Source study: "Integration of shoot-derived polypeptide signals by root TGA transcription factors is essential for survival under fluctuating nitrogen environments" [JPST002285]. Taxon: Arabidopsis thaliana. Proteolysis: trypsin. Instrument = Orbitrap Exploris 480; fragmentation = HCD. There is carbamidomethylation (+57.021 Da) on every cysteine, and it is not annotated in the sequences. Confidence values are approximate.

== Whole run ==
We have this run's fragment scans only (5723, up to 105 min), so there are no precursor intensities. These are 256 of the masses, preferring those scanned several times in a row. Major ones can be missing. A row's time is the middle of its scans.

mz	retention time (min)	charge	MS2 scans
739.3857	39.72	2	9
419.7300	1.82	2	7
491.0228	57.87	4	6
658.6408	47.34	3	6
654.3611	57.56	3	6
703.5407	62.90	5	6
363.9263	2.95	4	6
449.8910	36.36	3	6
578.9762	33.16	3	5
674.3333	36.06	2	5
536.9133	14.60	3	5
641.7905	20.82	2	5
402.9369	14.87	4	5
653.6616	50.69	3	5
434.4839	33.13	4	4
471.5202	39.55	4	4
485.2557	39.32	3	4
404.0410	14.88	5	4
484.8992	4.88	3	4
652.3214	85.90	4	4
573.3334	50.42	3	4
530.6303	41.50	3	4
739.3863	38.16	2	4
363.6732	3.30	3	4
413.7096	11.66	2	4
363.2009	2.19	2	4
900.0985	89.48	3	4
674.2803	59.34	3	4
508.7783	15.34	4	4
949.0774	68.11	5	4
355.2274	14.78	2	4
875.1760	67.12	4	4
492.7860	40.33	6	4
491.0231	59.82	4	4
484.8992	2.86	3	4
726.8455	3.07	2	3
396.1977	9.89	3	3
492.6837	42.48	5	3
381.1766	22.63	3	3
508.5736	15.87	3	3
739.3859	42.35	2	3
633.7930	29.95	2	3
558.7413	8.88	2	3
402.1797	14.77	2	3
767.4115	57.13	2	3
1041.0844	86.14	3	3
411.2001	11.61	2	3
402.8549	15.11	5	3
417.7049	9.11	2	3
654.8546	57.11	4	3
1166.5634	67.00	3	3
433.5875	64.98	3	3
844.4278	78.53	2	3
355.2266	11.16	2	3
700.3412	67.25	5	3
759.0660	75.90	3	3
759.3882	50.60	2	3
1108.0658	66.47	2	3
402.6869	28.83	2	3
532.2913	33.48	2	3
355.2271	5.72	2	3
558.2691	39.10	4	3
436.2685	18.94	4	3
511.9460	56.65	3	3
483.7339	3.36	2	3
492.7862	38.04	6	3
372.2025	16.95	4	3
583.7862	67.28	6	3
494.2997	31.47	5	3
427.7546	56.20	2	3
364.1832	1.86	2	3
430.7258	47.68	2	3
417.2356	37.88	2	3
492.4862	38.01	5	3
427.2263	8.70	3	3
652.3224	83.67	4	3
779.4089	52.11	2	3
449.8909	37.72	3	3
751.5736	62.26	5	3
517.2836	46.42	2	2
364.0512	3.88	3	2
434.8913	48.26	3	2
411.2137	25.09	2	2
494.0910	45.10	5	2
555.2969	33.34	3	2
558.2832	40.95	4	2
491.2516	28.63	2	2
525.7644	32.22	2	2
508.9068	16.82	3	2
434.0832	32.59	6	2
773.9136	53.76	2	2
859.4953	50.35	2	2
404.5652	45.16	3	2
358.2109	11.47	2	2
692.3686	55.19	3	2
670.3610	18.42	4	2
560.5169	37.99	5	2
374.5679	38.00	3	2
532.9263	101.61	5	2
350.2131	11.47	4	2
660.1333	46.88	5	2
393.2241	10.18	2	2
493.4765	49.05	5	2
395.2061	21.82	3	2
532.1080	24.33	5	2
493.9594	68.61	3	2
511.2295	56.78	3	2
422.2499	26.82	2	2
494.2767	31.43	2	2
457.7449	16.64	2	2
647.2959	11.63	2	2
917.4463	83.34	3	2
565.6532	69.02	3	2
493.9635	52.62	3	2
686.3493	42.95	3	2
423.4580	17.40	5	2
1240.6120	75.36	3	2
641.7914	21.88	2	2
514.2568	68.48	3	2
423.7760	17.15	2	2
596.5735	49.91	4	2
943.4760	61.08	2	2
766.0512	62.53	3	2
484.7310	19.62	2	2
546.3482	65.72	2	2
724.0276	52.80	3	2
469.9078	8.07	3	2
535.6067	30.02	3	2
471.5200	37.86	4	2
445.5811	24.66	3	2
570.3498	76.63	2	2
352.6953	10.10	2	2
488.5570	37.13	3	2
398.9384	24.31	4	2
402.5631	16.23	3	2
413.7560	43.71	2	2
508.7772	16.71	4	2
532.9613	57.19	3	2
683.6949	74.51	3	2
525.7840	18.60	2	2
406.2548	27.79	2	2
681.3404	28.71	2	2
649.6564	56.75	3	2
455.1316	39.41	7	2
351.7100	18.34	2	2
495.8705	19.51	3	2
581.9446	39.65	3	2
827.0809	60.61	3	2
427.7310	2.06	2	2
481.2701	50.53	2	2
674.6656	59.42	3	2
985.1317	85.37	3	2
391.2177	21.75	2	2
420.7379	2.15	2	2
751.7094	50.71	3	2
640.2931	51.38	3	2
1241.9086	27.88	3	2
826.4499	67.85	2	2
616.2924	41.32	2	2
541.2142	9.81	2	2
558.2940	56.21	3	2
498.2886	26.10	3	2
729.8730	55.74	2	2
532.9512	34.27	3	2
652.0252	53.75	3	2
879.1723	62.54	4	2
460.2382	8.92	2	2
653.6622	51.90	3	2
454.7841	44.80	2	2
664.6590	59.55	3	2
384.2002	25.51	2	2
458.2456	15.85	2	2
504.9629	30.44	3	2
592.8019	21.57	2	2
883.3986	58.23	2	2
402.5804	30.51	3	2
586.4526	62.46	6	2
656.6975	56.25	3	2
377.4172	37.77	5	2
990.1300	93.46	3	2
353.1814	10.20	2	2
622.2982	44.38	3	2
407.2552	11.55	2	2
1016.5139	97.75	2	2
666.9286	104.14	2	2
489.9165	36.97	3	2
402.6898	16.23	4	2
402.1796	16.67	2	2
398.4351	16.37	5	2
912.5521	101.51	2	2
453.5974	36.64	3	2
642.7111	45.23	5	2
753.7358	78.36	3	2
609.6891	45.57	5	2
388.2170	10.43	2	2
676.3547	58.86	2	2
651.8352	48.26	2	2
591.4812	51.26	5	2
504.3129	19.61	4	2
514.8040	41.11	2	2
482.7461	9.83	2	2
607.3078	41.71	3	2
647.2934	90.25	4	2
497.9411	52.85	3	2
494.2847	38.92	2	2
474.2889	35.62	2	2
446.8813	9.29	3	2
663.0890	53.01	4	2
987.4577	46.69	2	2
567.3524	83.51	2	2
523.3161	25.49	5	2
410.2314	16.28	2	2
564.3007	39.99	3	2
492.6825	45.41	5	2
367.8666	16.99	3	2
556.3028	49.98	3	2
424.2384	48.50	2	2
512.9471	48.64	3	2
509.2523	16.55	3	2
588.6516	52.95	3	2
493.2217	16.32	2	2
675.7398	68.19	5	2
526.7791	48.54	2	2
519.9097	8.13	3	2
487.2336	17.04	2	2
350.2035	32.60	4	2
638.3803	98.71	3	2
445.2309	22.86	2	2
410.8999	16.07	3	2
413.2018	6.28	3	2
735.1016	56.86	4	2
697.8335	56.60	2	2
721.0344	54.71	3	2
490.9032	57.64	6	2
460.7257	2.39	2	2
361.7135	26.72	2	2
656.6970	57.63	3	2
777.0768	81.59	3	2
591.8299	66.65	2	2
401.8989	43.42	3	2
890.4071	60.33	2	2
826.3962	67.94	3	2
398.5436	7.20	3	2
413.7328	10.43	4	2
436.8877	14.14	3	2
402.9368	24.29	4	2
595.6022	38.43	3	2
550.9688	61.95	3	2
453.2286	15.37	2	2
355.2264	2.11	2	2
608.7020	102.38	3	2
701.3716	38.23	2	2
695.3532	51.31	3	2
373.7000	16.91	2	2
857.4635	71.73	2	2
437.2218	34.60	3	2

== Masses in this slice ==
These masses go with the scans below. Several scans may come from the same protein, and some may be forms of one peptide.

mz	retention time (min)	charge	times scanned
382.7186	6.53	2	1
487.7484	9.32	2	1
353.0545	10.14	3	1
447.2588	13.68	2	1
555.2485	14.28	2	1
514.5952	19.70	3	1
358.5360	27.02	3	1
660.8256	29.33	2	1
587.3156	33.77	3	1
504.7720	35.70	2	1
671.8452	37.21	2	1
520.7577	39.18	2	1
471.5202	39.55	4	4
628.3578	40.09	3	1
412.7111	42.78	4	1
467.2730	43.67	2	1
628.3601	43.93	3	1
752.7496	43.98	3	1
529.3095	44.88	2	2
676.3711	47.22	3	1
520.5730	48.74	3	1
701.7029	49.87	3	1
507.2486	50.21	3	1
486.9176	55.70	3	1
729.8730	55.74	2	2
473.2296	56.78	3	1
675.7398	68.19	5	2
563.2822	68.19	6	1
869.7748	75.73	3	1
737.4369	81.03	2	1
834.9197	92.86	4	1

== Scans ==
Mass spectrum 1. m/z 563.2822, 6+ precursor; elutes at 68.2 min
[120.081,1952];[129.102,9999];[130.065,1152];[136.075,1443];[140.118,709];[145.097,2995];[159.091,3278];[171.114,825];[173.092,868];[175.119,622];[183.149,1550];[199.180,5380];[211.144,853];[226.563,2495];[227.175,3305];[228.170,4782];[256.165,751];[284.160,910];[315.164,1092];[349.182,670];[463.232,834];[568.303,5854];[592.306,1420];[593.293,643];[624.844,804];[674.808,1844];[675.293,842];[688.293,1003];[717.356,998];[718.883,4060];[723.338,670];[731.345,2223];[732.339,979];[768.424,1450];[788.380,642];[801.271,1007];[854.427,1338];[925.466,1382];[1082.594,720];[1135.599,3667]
Explained peaks:
- 120.08: Imm-F
- 136.08: Imm-Y
- 145.10: a2
- 159.09: Imm-W
- 173.09: b2
- 315.16: y3
- 925.47: y23^3+
- 1082.59: y9
Proposed peptide: TAAYGHFGRDDPDFTWEVVKPLKWDKPQA
Estimated probability: 60%
Also possible: something else, probability 40%

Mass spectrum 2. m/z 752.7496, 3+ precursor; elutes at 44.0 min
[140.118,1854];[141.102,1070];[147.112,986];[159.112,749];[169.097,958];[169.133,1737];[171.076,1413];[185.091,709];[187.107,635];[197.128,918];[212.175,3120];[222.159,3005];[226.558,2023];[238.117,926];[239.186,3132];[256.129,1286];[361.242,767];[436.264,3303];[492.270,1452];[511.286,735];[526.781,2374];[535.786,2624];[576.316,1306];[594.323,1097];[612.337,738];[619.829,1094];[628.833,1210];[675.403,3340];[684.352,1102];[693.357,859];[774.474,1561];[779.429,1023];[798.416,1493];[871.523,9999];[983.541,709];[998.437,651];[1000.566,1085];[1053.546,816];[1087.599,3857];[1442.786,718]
Explained peaks: no assignments
Proposed peptide: not identified

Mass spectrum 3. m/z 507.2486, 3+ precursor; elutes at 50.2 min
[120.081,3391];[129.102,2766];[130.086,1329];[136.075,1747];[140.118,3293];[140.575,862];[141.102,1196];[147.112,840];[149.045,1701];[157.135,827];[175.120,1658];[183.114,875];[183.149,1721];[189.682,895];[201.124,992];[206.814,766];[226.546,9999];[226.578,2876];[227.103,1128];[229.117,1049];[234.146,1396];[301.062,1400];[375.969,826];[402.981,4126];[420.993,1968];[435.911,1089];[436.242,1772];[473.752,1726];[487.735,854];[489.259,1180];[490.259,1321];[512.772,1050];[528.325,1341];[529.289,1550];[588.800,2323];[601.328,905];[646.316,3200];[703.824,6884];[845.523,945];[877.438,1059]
Explained peaks:
- 120.08: Imm-F
- 175.12: y1
- 201.12: a2
- 229.12: b2
- 473.75: y7^2+
- 529.29: y4
- 588.80: y9^2+
- 646.32: y10^2+
- 703.82: y11^2+
Proposed peptide: LDDTEFRNPWAR
Estimated probability: 99%

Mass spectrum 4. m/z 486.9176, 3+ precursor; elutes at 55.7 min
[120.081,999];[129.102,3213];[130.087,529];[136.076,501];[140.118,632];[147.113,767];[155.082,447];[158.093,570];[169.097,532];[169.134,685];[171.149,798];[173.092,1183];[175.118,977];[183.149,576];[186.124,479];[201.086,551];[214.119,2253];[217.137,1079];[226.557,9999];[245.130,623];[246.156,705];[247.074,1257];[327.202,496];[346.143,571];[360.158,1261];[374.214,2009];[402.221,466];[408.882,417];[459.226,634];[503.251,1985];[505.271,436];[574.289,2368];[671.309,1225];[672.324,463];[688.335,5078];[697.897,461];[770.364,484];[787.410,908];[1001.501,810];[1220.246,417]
Explained peaks:
- 158.09: y1-NH3
- 173.09: int AE-CO
- 175.12: y1
- 186.12: a3
- 201.09: int AE
- 214.12: b3
- 217.14: int IM-CO
- 245.13: int IM
- 246.16: y2
- 247.07: int MD
- 327.20: b4
- 346.14: int MDV
- 360.16: int IMD
- 374.21: y3
- 459.23: int VIMD
- 503.25: y4
- 574.29: y5
- 671.31: y6-NH3
- 688.34: y6
- 787.41: y7
- 1001.50: y9
Proposed peptide: GGVIMDVVNAEQAR
Estimated probability: 99%

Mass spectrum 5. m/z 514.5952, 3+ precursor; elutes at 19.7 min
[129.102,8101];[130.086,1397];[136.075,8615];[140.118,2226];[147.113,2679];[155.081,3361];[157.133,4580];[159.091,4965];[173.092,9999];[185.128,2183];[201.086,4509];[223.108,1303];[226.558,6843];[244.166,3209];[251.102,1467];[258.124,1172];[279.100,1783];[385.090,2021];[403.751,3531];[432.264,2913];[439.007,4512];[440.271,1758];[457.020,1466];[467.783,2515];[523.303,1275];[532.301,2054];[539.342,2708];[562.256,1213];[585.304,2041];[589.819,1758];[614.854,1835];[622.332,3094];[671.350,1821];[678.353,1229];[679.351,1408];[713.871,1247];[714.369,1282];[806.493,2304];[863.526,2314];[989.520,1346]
Explained peaks:
- 129.10: y1-H2O
- 130.09: y1-NH3
- 136.08: Imm-Y
- 147.11: y1
- 155.08: int GP
- 173.09: a2
- 201.09: b2
- 251.10: int YD-CO
- 279.10: int YD
- 403.75: y7^2+
- 432.26: y8^2+
- 440.27: y3
- 467.78: y9^2+
- 523.30: y10-H2O^2+
- 532.30: y10^2+
- 539.34: y4
- 589.82: y11^2+
- 671.35: y12^2+
- 806.49: y7
- 863.53: y8
Proposed peptide: AEYDEAGPGIVHRK
Estimated probability: 99%

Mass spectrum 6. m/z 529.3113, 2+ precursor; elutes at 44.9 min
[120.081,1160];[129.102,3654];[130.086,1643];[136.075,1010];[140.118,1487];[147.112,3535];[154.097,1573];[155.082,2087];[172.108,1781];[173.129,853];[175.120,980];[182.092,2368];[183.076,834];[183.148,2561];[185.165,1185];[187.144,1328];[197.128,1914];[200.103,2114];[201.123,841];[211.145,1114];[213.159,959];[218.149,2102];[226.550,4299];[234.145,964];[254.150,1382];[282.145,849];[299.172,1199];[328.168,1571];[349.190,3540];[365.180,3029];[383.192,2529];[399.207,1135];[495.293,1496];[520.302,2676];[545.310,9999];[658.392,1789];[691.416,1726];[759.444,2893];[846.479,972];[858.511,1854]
Explained peaks:
- 129.10: y1-H2O
- 130.09: y1-NH3
- 147.11: y1
- 172.11: a2
- 182.09: b2-H2O
- 183.08: b2-NH3
- 183.15: int IP-CO
- 197.13: int PV
- 200.10: b2
- 201.12: y2-NH3
- 211.15: int IP
- 218.15: y2
- 282.15: b3-NH3
- 299.17: b3
- 328.17: int PVM
- 349.19: y3
- 383.19: b4-NH3
- 399.21: int PVMA
- 495.29: b5-H2O
- 520.30: precursor-H2O^2+
- 545.31: y5
- 658.39: y6
- 691.42: b7-H2O
- 759.44: y7
- 858.51: y8
Proposed peptide: QAVTIPVMAK
Estimated probability: 90%

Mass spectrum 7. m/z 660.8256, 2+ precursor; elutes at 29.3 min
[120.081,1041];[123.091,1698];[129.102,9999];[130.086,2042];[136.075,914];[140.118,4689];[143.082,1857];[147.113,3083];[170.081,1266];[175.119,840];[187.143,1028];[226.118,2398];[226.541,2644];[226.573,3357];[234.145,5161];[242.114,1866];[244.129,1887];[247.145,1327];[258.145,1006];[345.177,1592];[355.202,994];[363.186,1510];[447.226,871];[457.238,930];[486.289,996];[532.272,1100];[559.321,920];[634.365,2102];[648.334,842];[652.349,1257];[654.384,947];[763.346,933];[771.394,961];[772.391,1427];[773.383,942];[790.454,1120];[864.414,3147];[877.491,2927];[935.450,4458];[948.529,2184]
Explained peaks:
- 129.10: y1-H2O
- 130.09: y1-NH3
- 143.08: b2
- 147.11: y1
- 234.15: y2
- 345.18: y3-H2O
- 363.19: y3
- 457.24: b5
- 532.27: y9^2+
- 864.41: y7
- 935.45: y8
Proposed peptide: AADKASDWLESK
Estimated probability: 99%

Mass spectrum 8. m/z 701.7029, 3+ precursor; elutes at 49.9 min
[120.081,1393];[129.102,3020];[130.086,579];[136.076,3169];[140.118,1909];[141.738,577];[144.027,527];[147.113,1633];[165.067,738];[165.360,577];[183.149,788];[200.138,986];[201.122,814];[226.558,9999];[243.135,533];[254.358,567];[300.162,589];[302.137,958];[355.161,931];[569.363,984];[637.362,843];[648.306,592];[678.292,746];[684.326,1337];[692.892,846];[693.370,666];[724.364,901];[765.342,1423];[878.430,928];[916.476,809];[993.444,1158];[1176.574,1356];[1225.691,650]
Explained peaks:
- 129.10: y1-H2O
- 130.09: y1-NH3
- 147.11: y1
- 569.36: b5
- 765.34: y8
- 878.43: y9
- 993.44: y10
- 1225.69: b11
Proposed peptide: KVEVILNQSVDLSSASDGNK
Estimated probability: 90%

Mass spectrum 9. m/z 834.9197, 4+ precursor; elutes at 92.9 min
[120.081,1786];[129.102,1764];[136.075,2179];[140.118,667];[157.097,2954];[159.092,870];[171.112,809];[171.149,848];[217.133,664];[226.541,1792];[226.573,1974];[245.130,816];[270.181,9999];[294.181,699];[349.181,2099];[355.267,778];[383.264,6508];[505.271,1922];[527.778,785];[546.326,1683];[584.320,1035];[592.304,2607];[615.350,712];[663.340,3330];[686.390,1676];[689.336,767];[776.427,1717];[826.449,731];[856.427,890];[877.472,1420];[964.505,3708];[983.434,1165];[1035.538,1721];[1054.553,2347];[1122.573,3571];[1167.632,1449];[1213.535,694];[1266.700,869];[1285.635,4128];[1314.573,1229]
Explained peaks:
- 120.08: Imm-F
- 129.10: y1-H2O
- 136.08: Imm-Y
- 171.15: a2
- 270.18: int VAV
- 294.18: y2
- 383.26: int LVAV
- 527.78: b9^2+
- 584.32: b10^2+
- 689.34: y5
- 826.45: b7
- 983.43: y7
- 1054.55: b9
- 1167.63: b10
- 1213.54: y9
- 1266.70: b11
- 1314.57: y10
Proposed peptide: VVLQRDDVELVAVNDPFITTEYMTYMFK
Estimated probability: 90%

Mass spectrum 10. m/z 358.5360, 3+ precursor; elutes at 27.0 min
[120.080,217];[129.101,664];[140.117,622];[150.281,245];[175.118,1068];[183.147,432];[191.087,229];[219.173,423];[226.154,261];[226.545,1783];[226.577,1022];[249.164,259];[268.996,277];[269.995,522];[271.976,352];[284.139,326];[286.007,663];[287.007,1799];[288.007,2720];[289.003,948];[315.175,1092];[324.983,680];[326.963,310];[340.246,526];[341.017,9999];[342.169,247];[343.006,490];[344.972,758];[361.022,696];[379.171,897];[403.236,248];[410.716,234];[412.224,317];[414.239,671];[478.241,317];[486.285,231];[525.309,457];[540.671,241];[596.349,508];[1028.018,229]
Explained peaks:
- 175.12: y1
- 226.15: b2
- 315.18: y3-CH4SO
- 379.17: y3
- 412.22: b3
- 414.24: y4-CH4SO
- 478.24: y4
- 525.31: b4
- 596.35: b5
Proposed peptide: KPWIAVGM(+15.99)R
Estimated probability: 90%

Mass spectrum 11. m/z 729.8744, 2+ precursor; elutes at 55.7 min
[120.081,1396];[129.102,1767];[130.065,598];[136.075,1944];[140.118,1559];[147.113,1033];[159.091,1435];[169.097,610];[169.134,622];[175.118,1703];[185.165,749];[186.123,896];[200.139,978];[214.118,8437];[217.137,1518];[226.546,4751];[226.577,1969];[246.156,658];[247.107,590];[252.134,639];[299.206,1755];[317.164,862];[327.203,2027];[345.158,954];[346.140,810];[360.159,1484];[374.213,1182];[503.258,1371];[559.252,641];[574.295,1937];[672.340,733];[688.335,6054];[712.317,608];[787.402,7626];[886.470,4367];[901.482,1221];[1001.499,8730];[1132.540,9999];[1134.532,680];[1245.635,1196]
Same neutral mass as scan 4, at another charge and at about the same time. Shared peaks include that scan's y1, y2, y3, y4, y5, y6, y7 and y9.
Explained peaks:
- 175.12: y1
- 186.12: a3
- 214.12: b3
- 246.16: y2
- 299.21: a4
- 327.20: b4
- 346.14: int MDV
- 360.16: int IMD
- 374.21: y3
- 503.26: y4
- 574.30: y5
- 672.34: b7
- 688.34: y6
- 787.40: y7
- 886.47: y8
- 1001.50: y9
- 1132.54: y10
- 1245.64: y11
Proposed peptide: GGVIMDVVNAEQAR
Estimated probability: 99%

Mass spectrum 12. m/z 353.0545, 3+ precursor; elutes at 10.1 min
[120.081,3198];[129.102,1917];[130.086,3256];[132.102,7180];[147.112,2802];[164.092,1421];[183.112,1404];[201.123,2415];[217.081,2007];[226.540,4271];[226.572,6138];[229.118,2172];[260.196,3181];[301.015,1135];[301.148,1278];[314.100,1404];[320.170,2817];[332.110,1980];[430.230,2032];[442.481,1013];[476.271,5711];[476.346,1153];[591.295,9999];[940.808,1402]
Explained peaks: no assignments
Proposed peptide: no peptide assigned

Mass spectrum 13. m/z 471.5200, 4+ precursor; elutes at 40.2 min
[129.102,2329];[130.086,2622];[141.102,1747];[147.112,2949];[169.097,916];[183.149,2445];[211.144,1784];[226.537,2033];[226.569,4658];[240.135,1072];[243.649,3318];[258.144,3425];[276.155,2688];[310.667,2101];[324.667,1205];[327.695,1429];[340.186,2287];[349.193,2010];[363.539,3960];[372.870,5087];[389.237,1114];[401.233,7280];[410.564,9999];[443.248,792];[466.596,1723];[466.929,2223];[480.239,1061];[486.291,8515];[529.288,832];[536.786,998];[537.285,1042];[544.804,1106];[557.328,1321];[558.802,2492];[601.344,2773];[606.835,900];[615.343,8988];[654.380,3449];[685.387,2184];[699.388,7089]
Explained peaks:
- 129.10: y1-H2O
- 130.09: y1-NH3
- 147.11: y1
- 243.65: y4^2+
- 258.14: y2-H2O
- 276.16: y2
- 340.19: int PLE
- 389.24: y3
- 486.29: y4
- 685.39: y6
Proposed peptide: TLLLPSVNVFNAQPLEK
Estimated probability: 90%

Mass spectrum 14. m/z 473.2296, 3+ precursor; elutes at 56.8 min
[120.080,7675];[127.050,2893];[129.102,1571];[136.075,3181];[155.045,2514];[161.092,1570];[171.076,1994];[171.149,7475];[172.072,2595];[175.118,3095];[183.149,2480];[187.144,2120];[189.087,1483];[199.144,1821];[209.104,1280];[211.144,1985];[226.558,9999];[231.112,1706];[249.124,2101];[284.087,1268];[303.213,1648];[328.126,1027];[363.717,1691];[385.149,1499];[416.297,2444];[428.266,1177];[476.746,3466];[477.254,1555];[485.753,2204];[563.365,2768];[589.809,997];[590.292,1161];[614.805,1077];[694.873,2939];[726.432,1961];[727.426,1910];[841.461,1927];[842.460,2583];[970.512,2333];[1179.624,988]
Explained peaks:
- 120.08: Imm-F
- 136.08: Imm-Y
- 155.05: b2-NH3
- 172.07: b2
- 175.12: y1
- 284.09: b3-NH3
- 303.21: y2
- 363.72: y5^2+
- 416.30: y3
- 476.75: y7-H2O^2+
- 485.75: y7^2+
- 563.37: y4
- 614.81: y9-H2O^2+
- 726.43: y5
- 841.46: y6
Proposed peptide: GNEFEDYFLKR
Estimated probability: 99%

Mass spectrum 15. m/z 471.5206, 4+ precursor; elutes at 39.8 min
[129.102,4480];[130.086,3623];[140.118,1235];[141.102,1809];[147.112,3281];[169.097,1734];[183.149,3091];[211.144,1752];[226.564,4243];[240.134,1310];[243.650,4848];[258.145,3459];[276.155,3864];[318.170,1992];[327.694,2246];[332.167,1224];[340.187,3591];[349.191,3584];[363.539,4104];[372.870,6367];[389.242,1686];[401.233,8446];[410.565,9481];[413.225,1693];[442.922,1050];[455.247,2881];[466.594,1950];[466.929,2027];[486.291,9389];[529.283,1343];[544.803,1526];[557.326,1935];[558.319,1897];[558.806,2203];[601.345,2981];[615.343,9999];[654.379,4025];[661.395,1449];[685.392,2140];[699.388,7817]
The same precursor as scan 13 and at about the same time. Shared peaks include scan 13's y1, y2, y3, y4, y4^2+ and y6.
Explained peaks:
- 129.10: y1-H2O
- 130.09: y1-NH3
- 147.11: y1
- 243.65: y4^2+
- 258.15: y2-H2O
- 276.16: y2
- 340.19: int PLE
- 389.24: y3
- 486.29: y4
- 685.39: y6
Proposed peptide: TLLLPSVNVFNAQPLEK
Estimated probability: 90%

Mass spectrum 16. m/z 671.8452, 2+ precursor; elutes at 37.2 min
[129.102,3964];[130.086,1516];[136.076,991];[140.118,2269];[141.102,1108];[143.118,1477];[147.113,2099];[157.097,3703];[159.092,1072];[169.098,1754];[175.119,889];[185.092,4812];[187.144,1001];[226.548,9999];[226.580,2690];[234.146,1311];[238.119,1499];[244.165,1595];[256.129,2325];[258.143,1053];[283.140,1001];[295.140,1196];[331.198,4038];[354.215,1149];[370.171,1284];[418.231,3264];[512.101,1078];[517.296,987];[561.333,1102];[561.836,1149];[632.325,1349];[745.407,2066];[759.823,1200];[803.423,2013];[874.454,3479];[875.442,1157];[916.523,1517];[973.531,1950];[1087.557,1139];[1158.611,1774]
Explained peaks:
- 129.10: y1-H2O
- 130.09: y1-NH3
- 141.10: int PA-CO
- 147.11: y1
- 157.10: a2
- 169.10: int PA
- 185.09: b2
- 234.15: y2
- 238.12: b3-H2O
- 256.13: b3
- 283.14: int PAN
- 331.20: y3
- 370.17: b4
- 418.23: y4
- 517.30: y5
- 632.33: y6
- 745.41: y7
- 874.45: y8
- 973.53: y9
- 1087.56: y10
- 1158.61: y11
Proposed peptide: SPANVEIDVSPSK
Estimated probability: 99%

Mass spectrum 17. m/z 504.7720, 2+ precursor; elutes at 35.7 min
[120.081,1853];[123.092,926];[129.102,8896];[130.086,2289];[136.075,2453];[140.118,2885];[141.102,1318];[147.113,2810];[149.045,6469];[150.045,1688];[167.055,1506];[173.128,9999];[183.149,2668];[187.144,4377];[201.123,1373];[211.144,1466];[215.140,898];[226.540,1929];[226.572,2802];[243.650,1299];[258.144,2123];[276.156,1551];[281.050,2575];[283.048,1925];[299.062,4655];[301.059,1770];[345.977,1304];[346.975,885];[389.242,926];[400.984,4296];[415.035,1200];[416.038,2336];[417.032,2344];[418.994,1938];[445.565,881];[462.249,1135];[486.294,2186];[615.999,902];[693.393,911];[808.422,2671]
Explained peaks:
- 120.08: Imm-F
- 129.10: y1-H2O
- 130.09: y1-NH3
- 147.11: y1
- 173.13: a2
- 201.12: b2
- 693.39: y7
- 808.42: y8
Proposed peptide: TVDSVFAAAK
Estimated probability: 90%

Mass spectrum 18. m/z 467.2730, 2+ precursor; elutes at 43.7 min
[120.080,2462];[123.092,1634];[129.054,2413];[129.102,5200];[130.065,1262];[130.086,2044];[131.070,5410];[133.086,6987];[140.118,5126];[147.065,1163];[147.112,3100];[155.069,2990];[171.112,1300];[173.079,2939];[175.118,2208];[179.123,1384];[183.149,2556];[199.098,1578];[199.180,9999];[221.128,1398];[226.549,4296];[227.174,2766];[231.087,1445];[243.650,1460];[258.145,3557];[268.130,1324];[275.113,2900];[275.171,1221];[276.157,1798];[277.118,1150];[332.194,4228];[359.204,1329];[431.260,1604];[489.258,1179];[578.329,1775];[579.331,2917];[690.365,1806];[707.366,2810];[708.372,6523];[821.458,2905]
Explained peaks:
- 120.08: Imm-F
- 129.10: y1-H2O
- 130.09: y1-NH3
- 147.11: y1
- 199.18: a2
- 227.17: b2
- 258.15: y2-NH3
- 275.17: y2
- 332.19: y3
- 431.26: y4
- 578.33: y5
- 707.37: y6
Proposed peptide: LLEFVGQK
Estimated probability: 99%

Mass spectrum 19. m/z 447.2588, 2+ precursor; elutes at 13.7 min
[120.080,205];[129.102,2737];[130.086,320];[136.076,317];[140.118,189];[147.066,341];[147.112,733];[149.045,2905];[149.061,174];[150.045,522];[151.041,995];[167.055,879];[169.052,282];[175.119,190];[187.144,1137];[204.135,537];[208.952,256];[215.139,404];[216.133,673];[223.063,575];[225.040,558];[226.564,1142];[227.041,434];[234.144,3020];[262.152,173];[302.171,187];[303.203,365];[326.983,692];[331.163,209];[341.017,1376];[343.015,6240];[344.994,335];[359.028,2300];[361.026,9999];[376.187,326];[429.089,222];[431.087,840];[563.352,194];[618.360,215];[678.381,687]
Explained peaks:
- 120.08: Imm-F
- 129.10: y1-H2O
- 130.09: y1-NH3
- 147.11: y1
- 204.14: y2
- 216.13: b2
- 303.20: y3
- 331.16: b3
- 563.35: y5
- 678.38: y6
Proposed peptide: SKDLFVGK
Estimated probability: 90%

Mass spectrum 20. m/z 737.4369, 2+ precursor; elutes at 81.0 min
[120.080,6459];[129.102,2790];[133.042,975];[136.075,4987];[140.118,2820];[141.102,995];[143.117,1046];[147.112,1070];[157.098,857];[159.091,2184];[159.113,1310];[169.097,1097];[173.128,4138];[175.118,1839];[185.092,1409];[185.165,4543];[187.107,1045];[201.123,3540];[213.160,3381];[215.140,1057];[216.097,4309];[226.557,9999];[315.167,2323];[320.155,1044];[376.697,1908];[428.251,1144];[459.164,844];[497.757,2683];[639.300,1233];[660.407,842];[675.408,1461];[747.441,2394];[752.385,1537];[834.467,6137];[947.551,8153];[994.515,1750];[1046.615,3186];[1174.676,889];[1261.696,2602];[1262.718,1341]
Explained peaks:
- 175.12: y1
- 185.17: a2
- 213.16: b2
- 315.17: int VSQ
- 428.25: b4
- 660.41: y6
- 747.44: y7
- 834.47: y8
- 947.55: y9
- 1046.62: y10
- 1174.68: y11
- 1261.70: y12
Proposed peptide: LVSQVISSLTASLR
Estimated probability: 99%

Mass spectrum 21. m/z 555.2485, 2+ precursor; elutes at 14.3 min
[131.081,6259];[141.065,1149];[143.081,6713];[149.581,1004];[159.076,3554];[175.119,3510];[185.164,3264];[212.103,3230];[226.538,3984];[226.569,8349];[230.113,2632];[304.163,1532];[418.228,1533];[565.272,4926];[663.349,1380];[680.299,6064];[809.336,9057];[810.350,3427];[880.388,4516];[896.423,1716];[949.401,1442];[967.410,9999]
Explained peaks:
- 131.08: int AS-CO
- 141.07: int AS-H2O
- 143.08: b2
- 159.08: int AS
- 175.12: y1
- 212.10: b3-H2O
- 230.11: b3
- 304.16: y2
- 565.27: y4
- 680.30: y5
- 809.34: y6
- 949.40: y8-H2O
- 967.41: y8
Proposed peptide: AASAEDNFER
Estimated probability: 99%

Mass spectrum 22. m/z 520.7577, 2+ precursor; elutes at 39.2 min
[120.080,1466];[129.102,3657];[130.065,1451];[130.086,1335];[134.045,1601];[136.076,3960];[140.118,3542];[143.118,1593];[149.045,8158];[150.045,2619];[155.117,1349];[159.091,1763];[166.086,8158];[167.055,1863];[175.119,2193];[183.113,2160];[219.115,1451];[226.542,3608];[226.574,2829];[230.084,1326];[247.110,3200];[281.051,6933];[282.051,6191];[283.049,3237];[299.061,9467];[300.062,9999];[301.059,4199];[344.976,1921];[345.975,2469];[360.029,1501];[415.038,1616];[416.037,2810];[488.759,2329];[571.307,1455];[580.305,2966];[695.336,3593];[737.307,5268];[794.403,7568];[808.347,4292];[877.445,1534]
Explained peaks:
- 136.08: Imm-Y
- 175.12: y1
- 183.11: b2-CH4SO
- 219.12: a2
- 247.11: b2
- 488.76: precursor-CH4SO^2+
- 580.31: y4
- 695.34: y5
- 794.40: y6
- 877.45: y7-CH4SO
Proposed peptide: VM(+15.99)VDEYLR
Estimated probability: 99%

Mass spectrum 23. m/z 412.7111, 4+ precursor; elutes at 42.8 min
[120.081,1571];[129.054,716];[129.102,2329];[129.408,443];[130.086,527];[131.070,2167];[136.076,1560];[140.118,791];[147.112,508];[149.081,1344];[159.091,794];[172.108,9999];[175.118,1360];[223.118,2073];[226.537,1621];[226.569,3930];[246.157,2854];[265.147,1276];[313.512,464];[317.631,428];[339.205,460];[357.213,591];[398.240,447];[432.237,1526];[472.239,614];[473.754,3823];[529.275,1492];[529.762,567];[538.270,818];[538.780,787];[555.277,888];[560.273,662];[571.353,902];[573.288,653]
Relative to scan 3, the neutral mass is about 128.09 Da heavier. Shared peaks include scan 3's y1 and y7^2+. Shifted by that mass: scan 3's b2 to 357.21 (b3 here).
Explained peaks:
- 120.08: Imm-F
- 159.09: Imm-W
- 175.12: y1
- 246.16: y2
- 265.15: y4^2+
- 339.21: b3-H2O
- 357.21: b3
- 432.24: y3
- 472.24: b4
- 473.75: y7^2+
- 529.28: y8-H2O^2+
- 529.76: y8-NH3^2+
- 538.27: y8^2+
- 555.28: b5-H2O
- 560.27: b9^2+
- 573.29: b5
Proposed peptide: KLDDTEFRNPWAR
Estimated probability: 99%

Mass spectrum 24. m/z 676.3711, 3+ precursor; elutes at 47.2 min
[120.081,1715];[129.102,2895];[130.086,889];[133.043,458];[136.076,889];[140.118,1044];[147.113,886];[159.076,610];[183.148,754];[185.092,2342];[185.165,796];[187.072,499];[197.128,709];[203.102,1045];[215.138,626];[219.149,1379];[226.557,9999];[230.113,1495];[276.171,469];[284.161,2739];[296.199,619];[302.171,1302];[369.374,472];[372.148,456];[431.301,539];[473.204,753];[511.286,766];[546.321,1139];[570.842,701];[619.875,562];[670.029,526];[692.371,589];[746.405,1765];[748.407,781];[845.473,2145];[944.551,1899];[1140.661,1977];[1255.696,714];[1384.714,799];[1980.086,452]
Explained peaks:
- 129.10: y1-H2O
- 130.09: y1-NH3
- 147.11: y1
- 159.08: int AD-CO
- 185.09: b2-H2O
- 187.07: int AD
- 197.13: int PV
- 203.10: b2
- 215.14: int IT
- 230.11: int TQ
- 284.16: b3-H2O
- 296.20: int PVV
- 302.17: b3
- 372.15: int QGAD
- 431.30: y4
- 546.32: y5
- 570.84: y11^2+
- 692.37: y14^2+
- 746.41: y7
- 845.47: y8
- 944.55: y9
- 1140.66: y11
- 1255.70: y12
Proposed peptide: TTVITQGADPVVVAEDGKVK
Estimated probability: 99%

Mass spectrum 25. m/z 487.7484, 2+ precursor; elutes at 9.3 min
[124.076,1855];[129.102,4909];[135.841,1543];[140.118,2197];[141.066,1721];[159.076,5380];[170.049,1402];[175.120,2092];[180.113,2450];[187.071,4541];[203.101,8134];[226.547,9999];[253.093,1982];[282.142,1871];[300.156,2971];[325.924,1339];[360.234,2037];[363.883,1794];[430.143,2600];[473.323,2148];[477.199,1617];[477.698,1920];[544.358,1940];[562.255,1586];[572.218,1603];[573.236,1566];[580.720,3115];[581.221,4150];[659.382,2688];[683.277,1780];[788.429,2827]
Explained peaks:
- 159.08: a2
- 175.12: y1
- 187.07: b2
- 300.16: int DAI
- 360.23: y3
- 473.32: y4
- 544.36: y5
- 659.38: y6
- 788.43: y7
Proposed peptide: DAEDAIKGR
Estimated probability: 99%

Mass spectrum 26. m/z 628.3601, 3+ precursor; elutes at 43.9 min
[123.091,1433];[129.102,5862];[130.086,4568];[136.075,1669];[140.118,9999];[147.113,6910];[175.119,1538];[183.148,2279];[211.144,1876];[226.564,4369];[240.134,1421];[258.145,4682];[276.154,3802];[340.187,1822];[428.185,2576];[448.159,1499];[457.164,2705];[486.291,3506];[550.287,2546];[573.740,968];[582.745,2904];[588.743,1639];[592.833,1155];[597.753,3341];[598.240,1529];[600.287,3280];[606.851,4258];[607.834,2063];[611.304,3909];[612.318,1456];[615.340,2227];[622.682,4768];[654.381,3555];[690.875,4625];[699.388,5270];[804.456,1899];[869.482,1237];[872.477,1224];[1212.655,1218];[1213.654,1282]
The same neutral mass as scan 15, in a different charge state, but 4 min later. The peaks in common include scan 15's y1, y2 and y4.
Explained peaks:
- 129.10: y1-H2O
- 130.09: y1-NH3
- 147.11: y1
- 258.15: y2-H2O
- 276.15: y2
- 340.19: int PLE
- 486.29: y4
- 622.68: precursor-NH3^3+
Proposed peptide: TLLLPSVNVFNAQPLEK
Estimated probability: 60%
Also possible: something else, probability 40%

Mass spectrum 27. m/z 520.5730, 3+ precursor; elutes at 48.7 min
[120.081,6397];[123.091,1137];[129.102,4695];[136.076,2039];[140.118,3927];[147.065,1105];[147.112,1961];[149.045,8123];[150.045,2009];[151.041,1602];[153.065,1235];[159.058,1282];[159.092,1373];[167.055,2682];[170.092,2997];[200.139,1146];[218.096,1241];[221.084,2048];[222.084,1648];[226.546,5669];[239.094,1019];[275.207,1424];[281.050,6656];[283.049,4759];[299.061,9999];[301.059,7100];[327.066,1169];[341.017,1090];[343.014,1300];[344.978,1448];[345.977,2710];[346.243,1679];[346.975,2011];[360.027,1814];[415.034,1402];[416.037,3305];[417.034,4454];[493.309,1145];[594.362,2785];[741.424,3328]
Explained peaks:
- 120.08: Imm-F
- 129.10: y1-H2O
- 147.11: y1
- 218.10: a2
- 275.21: y2
- 346.24: y3
- 493.31: y4
- 594.36: y5
- 741.42: y6
Proposed peptide: NMDDDEVFTFAKK
Estimated probability: 99%

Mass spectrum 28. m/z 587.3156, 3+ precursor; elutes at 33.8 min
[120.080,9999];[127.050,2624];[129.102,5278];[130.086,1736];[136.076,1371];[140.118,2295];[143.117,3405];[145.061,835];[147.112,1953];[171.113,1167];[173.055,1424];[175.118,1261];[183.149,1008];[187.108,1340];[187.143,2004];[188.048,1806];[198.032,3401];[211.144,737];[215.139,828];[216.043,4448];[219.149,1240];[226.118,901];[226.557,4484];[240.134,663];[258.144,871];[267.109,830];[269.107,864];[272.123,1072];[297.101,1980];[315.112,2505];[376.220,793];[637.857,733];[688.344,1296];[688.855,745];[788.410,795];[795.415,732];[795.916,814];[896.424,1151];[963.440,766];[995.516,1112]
Explained peaks:
- 136.08: Imm-Y
- 143.12: a2
- 171.11: b2
- 175.12: y1
- 688.34: y12^2+
- 795.42: y14^2+
- 795.92: y14^2+ isotope
- 995.52: y8
Proposed peptide: GITIATAHVEYETAKR
Estimated probability: 90%

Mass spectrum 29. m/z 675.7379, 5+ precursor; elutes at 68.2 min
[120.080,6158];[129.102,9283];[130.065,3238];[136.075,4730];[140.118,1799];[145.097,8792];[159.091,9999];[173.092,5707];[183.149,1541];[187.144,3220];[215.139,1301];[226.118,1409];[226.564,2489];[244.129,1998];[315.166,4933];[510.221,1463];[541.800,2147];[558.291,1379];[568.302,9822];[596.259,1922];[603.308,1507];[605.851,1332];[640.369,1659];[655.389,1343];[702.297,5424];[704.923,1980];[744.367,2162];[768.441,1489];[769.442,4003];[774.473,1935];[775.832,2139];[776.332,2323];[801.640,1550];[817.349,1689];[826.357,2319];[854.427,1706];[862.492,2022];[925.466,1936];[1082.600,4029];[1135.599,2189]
Explained peaks:
- 120.08: Imm-F
- 136.08: Imm-Y
- 145.10: a2
- 159.09: Imm-W
- 173.09: b2
- 226.12: b3-H2O
- 244.13: b3
- 315.17: y3
- 541.80: y9^2+
- 558.29: y5
- 596.26: b11^2+
- 605.85: y10^2+
- 655.39: y11^2+
- 702.30: b13^2+
- 704.92: y12^2+
- 744.37: y6
- 768.44: int PLKWDK
- 769.44: y13^2+
- 775.83: b14^2+
- 776.33: b14^2+ isotope
- 817.35: b15-H2O^2+
- 826.36: b15^2+
- 862.49: y14^2+
- 925.47: y23^3+
- 1082.60: y9
Proposed peptide: TAAYGHFGRDDPDFTWEVVKPLKWDKPQA
Estimated probability: 99%

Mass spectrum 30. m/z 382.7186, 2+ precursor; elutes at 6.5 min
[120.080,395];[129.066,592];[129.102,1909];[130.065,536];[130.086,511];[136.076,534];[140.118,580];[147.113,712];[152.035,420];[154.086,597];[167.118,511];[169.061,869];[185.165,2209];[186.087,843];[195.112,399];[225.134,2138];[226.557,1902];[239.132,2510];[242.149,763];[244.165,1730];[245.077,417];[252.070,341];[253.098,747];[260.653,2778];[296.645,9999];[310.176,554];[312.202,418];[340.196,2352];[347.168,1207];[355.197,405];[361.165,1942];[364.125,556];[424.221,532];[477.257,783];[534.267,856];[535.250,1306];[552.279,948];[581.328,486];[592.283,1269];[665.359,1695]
Explained peaks:
- 129.10: y1-H2O
- 130.09: y1-NH3
- 136.08: Imm-Y
- 147.11: y1
- 186.09: b3
- 310.18: y2
Proposed peptide: GGAGIVYK
Estimated probability: 35%
Also possible: GANVIYK, probability 25%; LVNAGYK, probability 10%; something else, probability 30%
More than one sequence is compatible with the scan.

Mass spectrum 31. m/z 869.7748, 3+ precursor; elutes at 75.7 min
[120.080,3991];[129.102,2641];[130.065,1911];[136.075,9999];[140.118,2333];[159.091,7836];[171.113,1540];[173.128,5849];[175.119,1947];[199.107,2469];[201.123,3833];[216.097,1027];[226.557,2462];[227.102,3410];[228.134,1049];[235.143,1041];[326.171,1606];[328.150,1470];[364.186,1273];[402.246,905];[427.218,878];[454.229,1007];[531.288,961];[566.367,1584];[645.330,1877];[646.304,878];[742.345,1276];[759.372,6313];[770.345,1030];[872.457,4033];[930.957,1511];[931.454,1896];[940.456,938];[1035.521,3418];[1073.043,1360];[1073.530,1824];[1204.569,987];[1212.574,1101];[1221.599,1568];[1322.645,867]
Explained peaks:
- 120.08: Imm-F
- 129.10: y1-H2O
- 136.08: Imm-Y
- 173.13: a2
- 201.12: b2
- 364.19: b3
- 930.96: y15^2+
- 931.45: y15^2+ isotope
- 1035.52: y17-H2O^2+
- 1073.04: y18^2+
Proposed peptide: SIYVGNLPGDIREHEIEDIFYK
Estimated probability: 60%
Also possible: something else, probability 40%

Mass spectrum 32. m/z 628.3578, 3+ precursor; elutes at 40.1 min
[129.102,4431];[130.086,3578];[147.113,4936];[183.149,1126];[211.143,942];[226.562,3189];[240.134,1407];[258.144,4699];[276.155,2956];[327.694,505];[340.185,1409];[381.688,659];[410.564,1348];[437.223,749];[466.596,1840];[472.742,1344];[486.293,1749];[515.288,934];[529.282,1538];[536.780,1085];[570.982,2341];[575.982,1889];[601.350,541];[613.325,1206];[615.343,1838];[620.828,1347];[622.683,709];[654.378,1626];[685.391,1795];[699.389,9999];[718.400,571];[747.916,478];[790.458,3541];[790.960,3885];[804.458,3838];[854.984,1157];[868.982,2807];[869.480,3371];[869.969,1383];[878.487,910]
Same neutral mass as scan 13, in a different charge state and at about the same time. Recurring here: scan 13's y1, y2, y4 and y6.
Explained peaks:
- 129.10: y1-H2O
- 130.09: y1-NH3
- 147.11: y1
- 258.14: y2-H2O
- 276.16: y2
- 340.19: int PLE
- 486.29: y4
- 620.83: y11-H2O^2+
- 622.68: precursor-NH3^3+
- 685.39: y6
Proposed peptide: TLLLPSVNVFNAQPLEK
Estimated probability: 90%

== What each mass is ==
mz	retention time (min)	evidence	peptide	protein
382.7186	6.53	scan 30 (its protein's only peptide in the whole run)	GGAGIVYK (only a guess)	BAM1 (or a close relative), if the peptide is right (rests on one peptide)
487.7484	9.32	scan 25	DAEDAIKGR	SR34A
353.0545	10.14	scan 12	not assigned	-
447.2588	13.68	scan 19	SKDLFVGK	GPI mannosyltransferase I (A0A7G2FE76)
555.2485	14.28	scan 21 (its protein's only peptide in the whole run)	AASAEDNFER	At1g30630 (rests on one peptide)
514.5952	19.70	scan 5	AEYDEAGPGIVHRK	ACT8 (or a close relative)
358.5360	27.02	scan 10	KPWIAVGM(+15.99)R	DIM
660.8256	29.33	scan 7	AADKASDWLESK	GPI mannosyltransferase I (A0A7G2FE76)
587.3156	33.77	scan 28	GITIATAHVEYETAKR	TUFA
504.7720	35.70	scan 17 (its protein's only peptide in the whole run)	TVDSVFAAAK	NAI2 (rests on one peptide)
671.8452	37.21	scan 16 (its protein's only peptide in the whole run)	SPANVEIDVSPSK	SBT1.4 (rests on one peptide)
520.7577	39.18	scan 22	VM(+15.99)VDEYLR	GPI mannosyltransferase I (A0A7G2FE76)
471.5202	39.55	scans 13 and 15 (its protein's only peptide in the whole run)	TLLLPSVNVFNAQPLEK	Leucine-rich repeat (LRR) family protein (A0A5S9Y680) (rests on one peptide)
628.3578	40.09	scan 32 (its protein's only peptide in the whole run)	TLLLPSVNVFNAQPLEK	Leucine-rich repeat (LRR) family protein (A0A5S9Y680) (rests on one peptide)
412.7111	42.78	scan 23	KLDDTEFRNPWAR	SR34A
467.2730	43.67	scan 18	LLEFVGQK	GPI mannosyltransferase I (A0A7G2FE76)
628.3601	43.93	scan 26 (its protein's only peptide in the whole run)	TLLLPSVNVFNAQPLEK (uncertain)	Leucine-rich repeat (LRR) family protein (A0A5S9Y680), if the peptide is right (rests on one peptide)
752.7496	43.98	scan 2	not assigned	-
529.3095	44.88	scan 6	QAVTIPVMAK	PDX13
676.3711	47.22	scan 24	TTVITQGADPVVVAEDGKVK	adenosine kinase (A0A7G2F5E9) (or a close relative)
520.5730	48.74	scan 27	NMDDDEVFTFAKK	PDX13 (or a close relative)
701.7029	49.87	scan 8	KVEVILNQSVDLSSASDGNK	GPI mannosyltransferase I (A0A7G2FE76)
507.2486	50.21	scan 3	LDDTEFRNPWAR	SR34A
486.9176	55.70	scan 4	GGVIMDVVNAEQAR	PDX13 (or a close relative)
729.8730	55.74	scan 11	GGVIMDVVNAEQAR	PDX13 (or a close relative)
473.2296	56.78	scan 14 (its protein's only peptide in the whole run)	GNEFEDYFLKR	RH6 (or a close relative) (rests on one peptide)
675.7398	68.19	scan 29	TAAYGHFGRDDPDFTWEVVKPLKWDKPQA	SAM1 (or a close relative)
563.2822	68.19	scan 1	TAAYGHFGRDDPDFTWEVVKPLKWDKPQA (uncertain)	SAM1 (or a close relative), if the peptide is right
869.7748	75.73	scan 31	SIYVGNLPGDIREHEIEDIFYK (uncertain)	SR34A, if the peptide is right
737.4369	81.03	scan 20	LVSQVISSLTASLR	TUBA2 (or a close relative)
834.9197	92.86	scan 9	VVLQRDDVELVAVNDPFITTEYMTYMFK	GAPC2 (or a close relative)

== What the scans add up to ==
- Scans 3, 23 and 25: 3 peptides of Serine/arginine-rich splicing factor SR34A (SR34A, A2RVS6). These scans cover residues 57-65 and 178-190 of its 300 residues. Scan 31 may belong here too.
- Scans 4, 6, 11 and 27: 3 peptides of Pyridoxal 5'-phosphate synthase subunit PDX1.3 (PDX13, Q8L940). These scans cover residues 35-48, 88-97 and 192-204 of its 309 residues. 2 of the peptides could also come from a close relative.
- Scans 7, 8, 18, 19 and 22: 5 peptides of GPI mannosyltransferase I (AT9943_LOCUS19758, A0A7G2FE76). These scans cover residues 171-210, 253-260 and 346-353 of its 751 residues.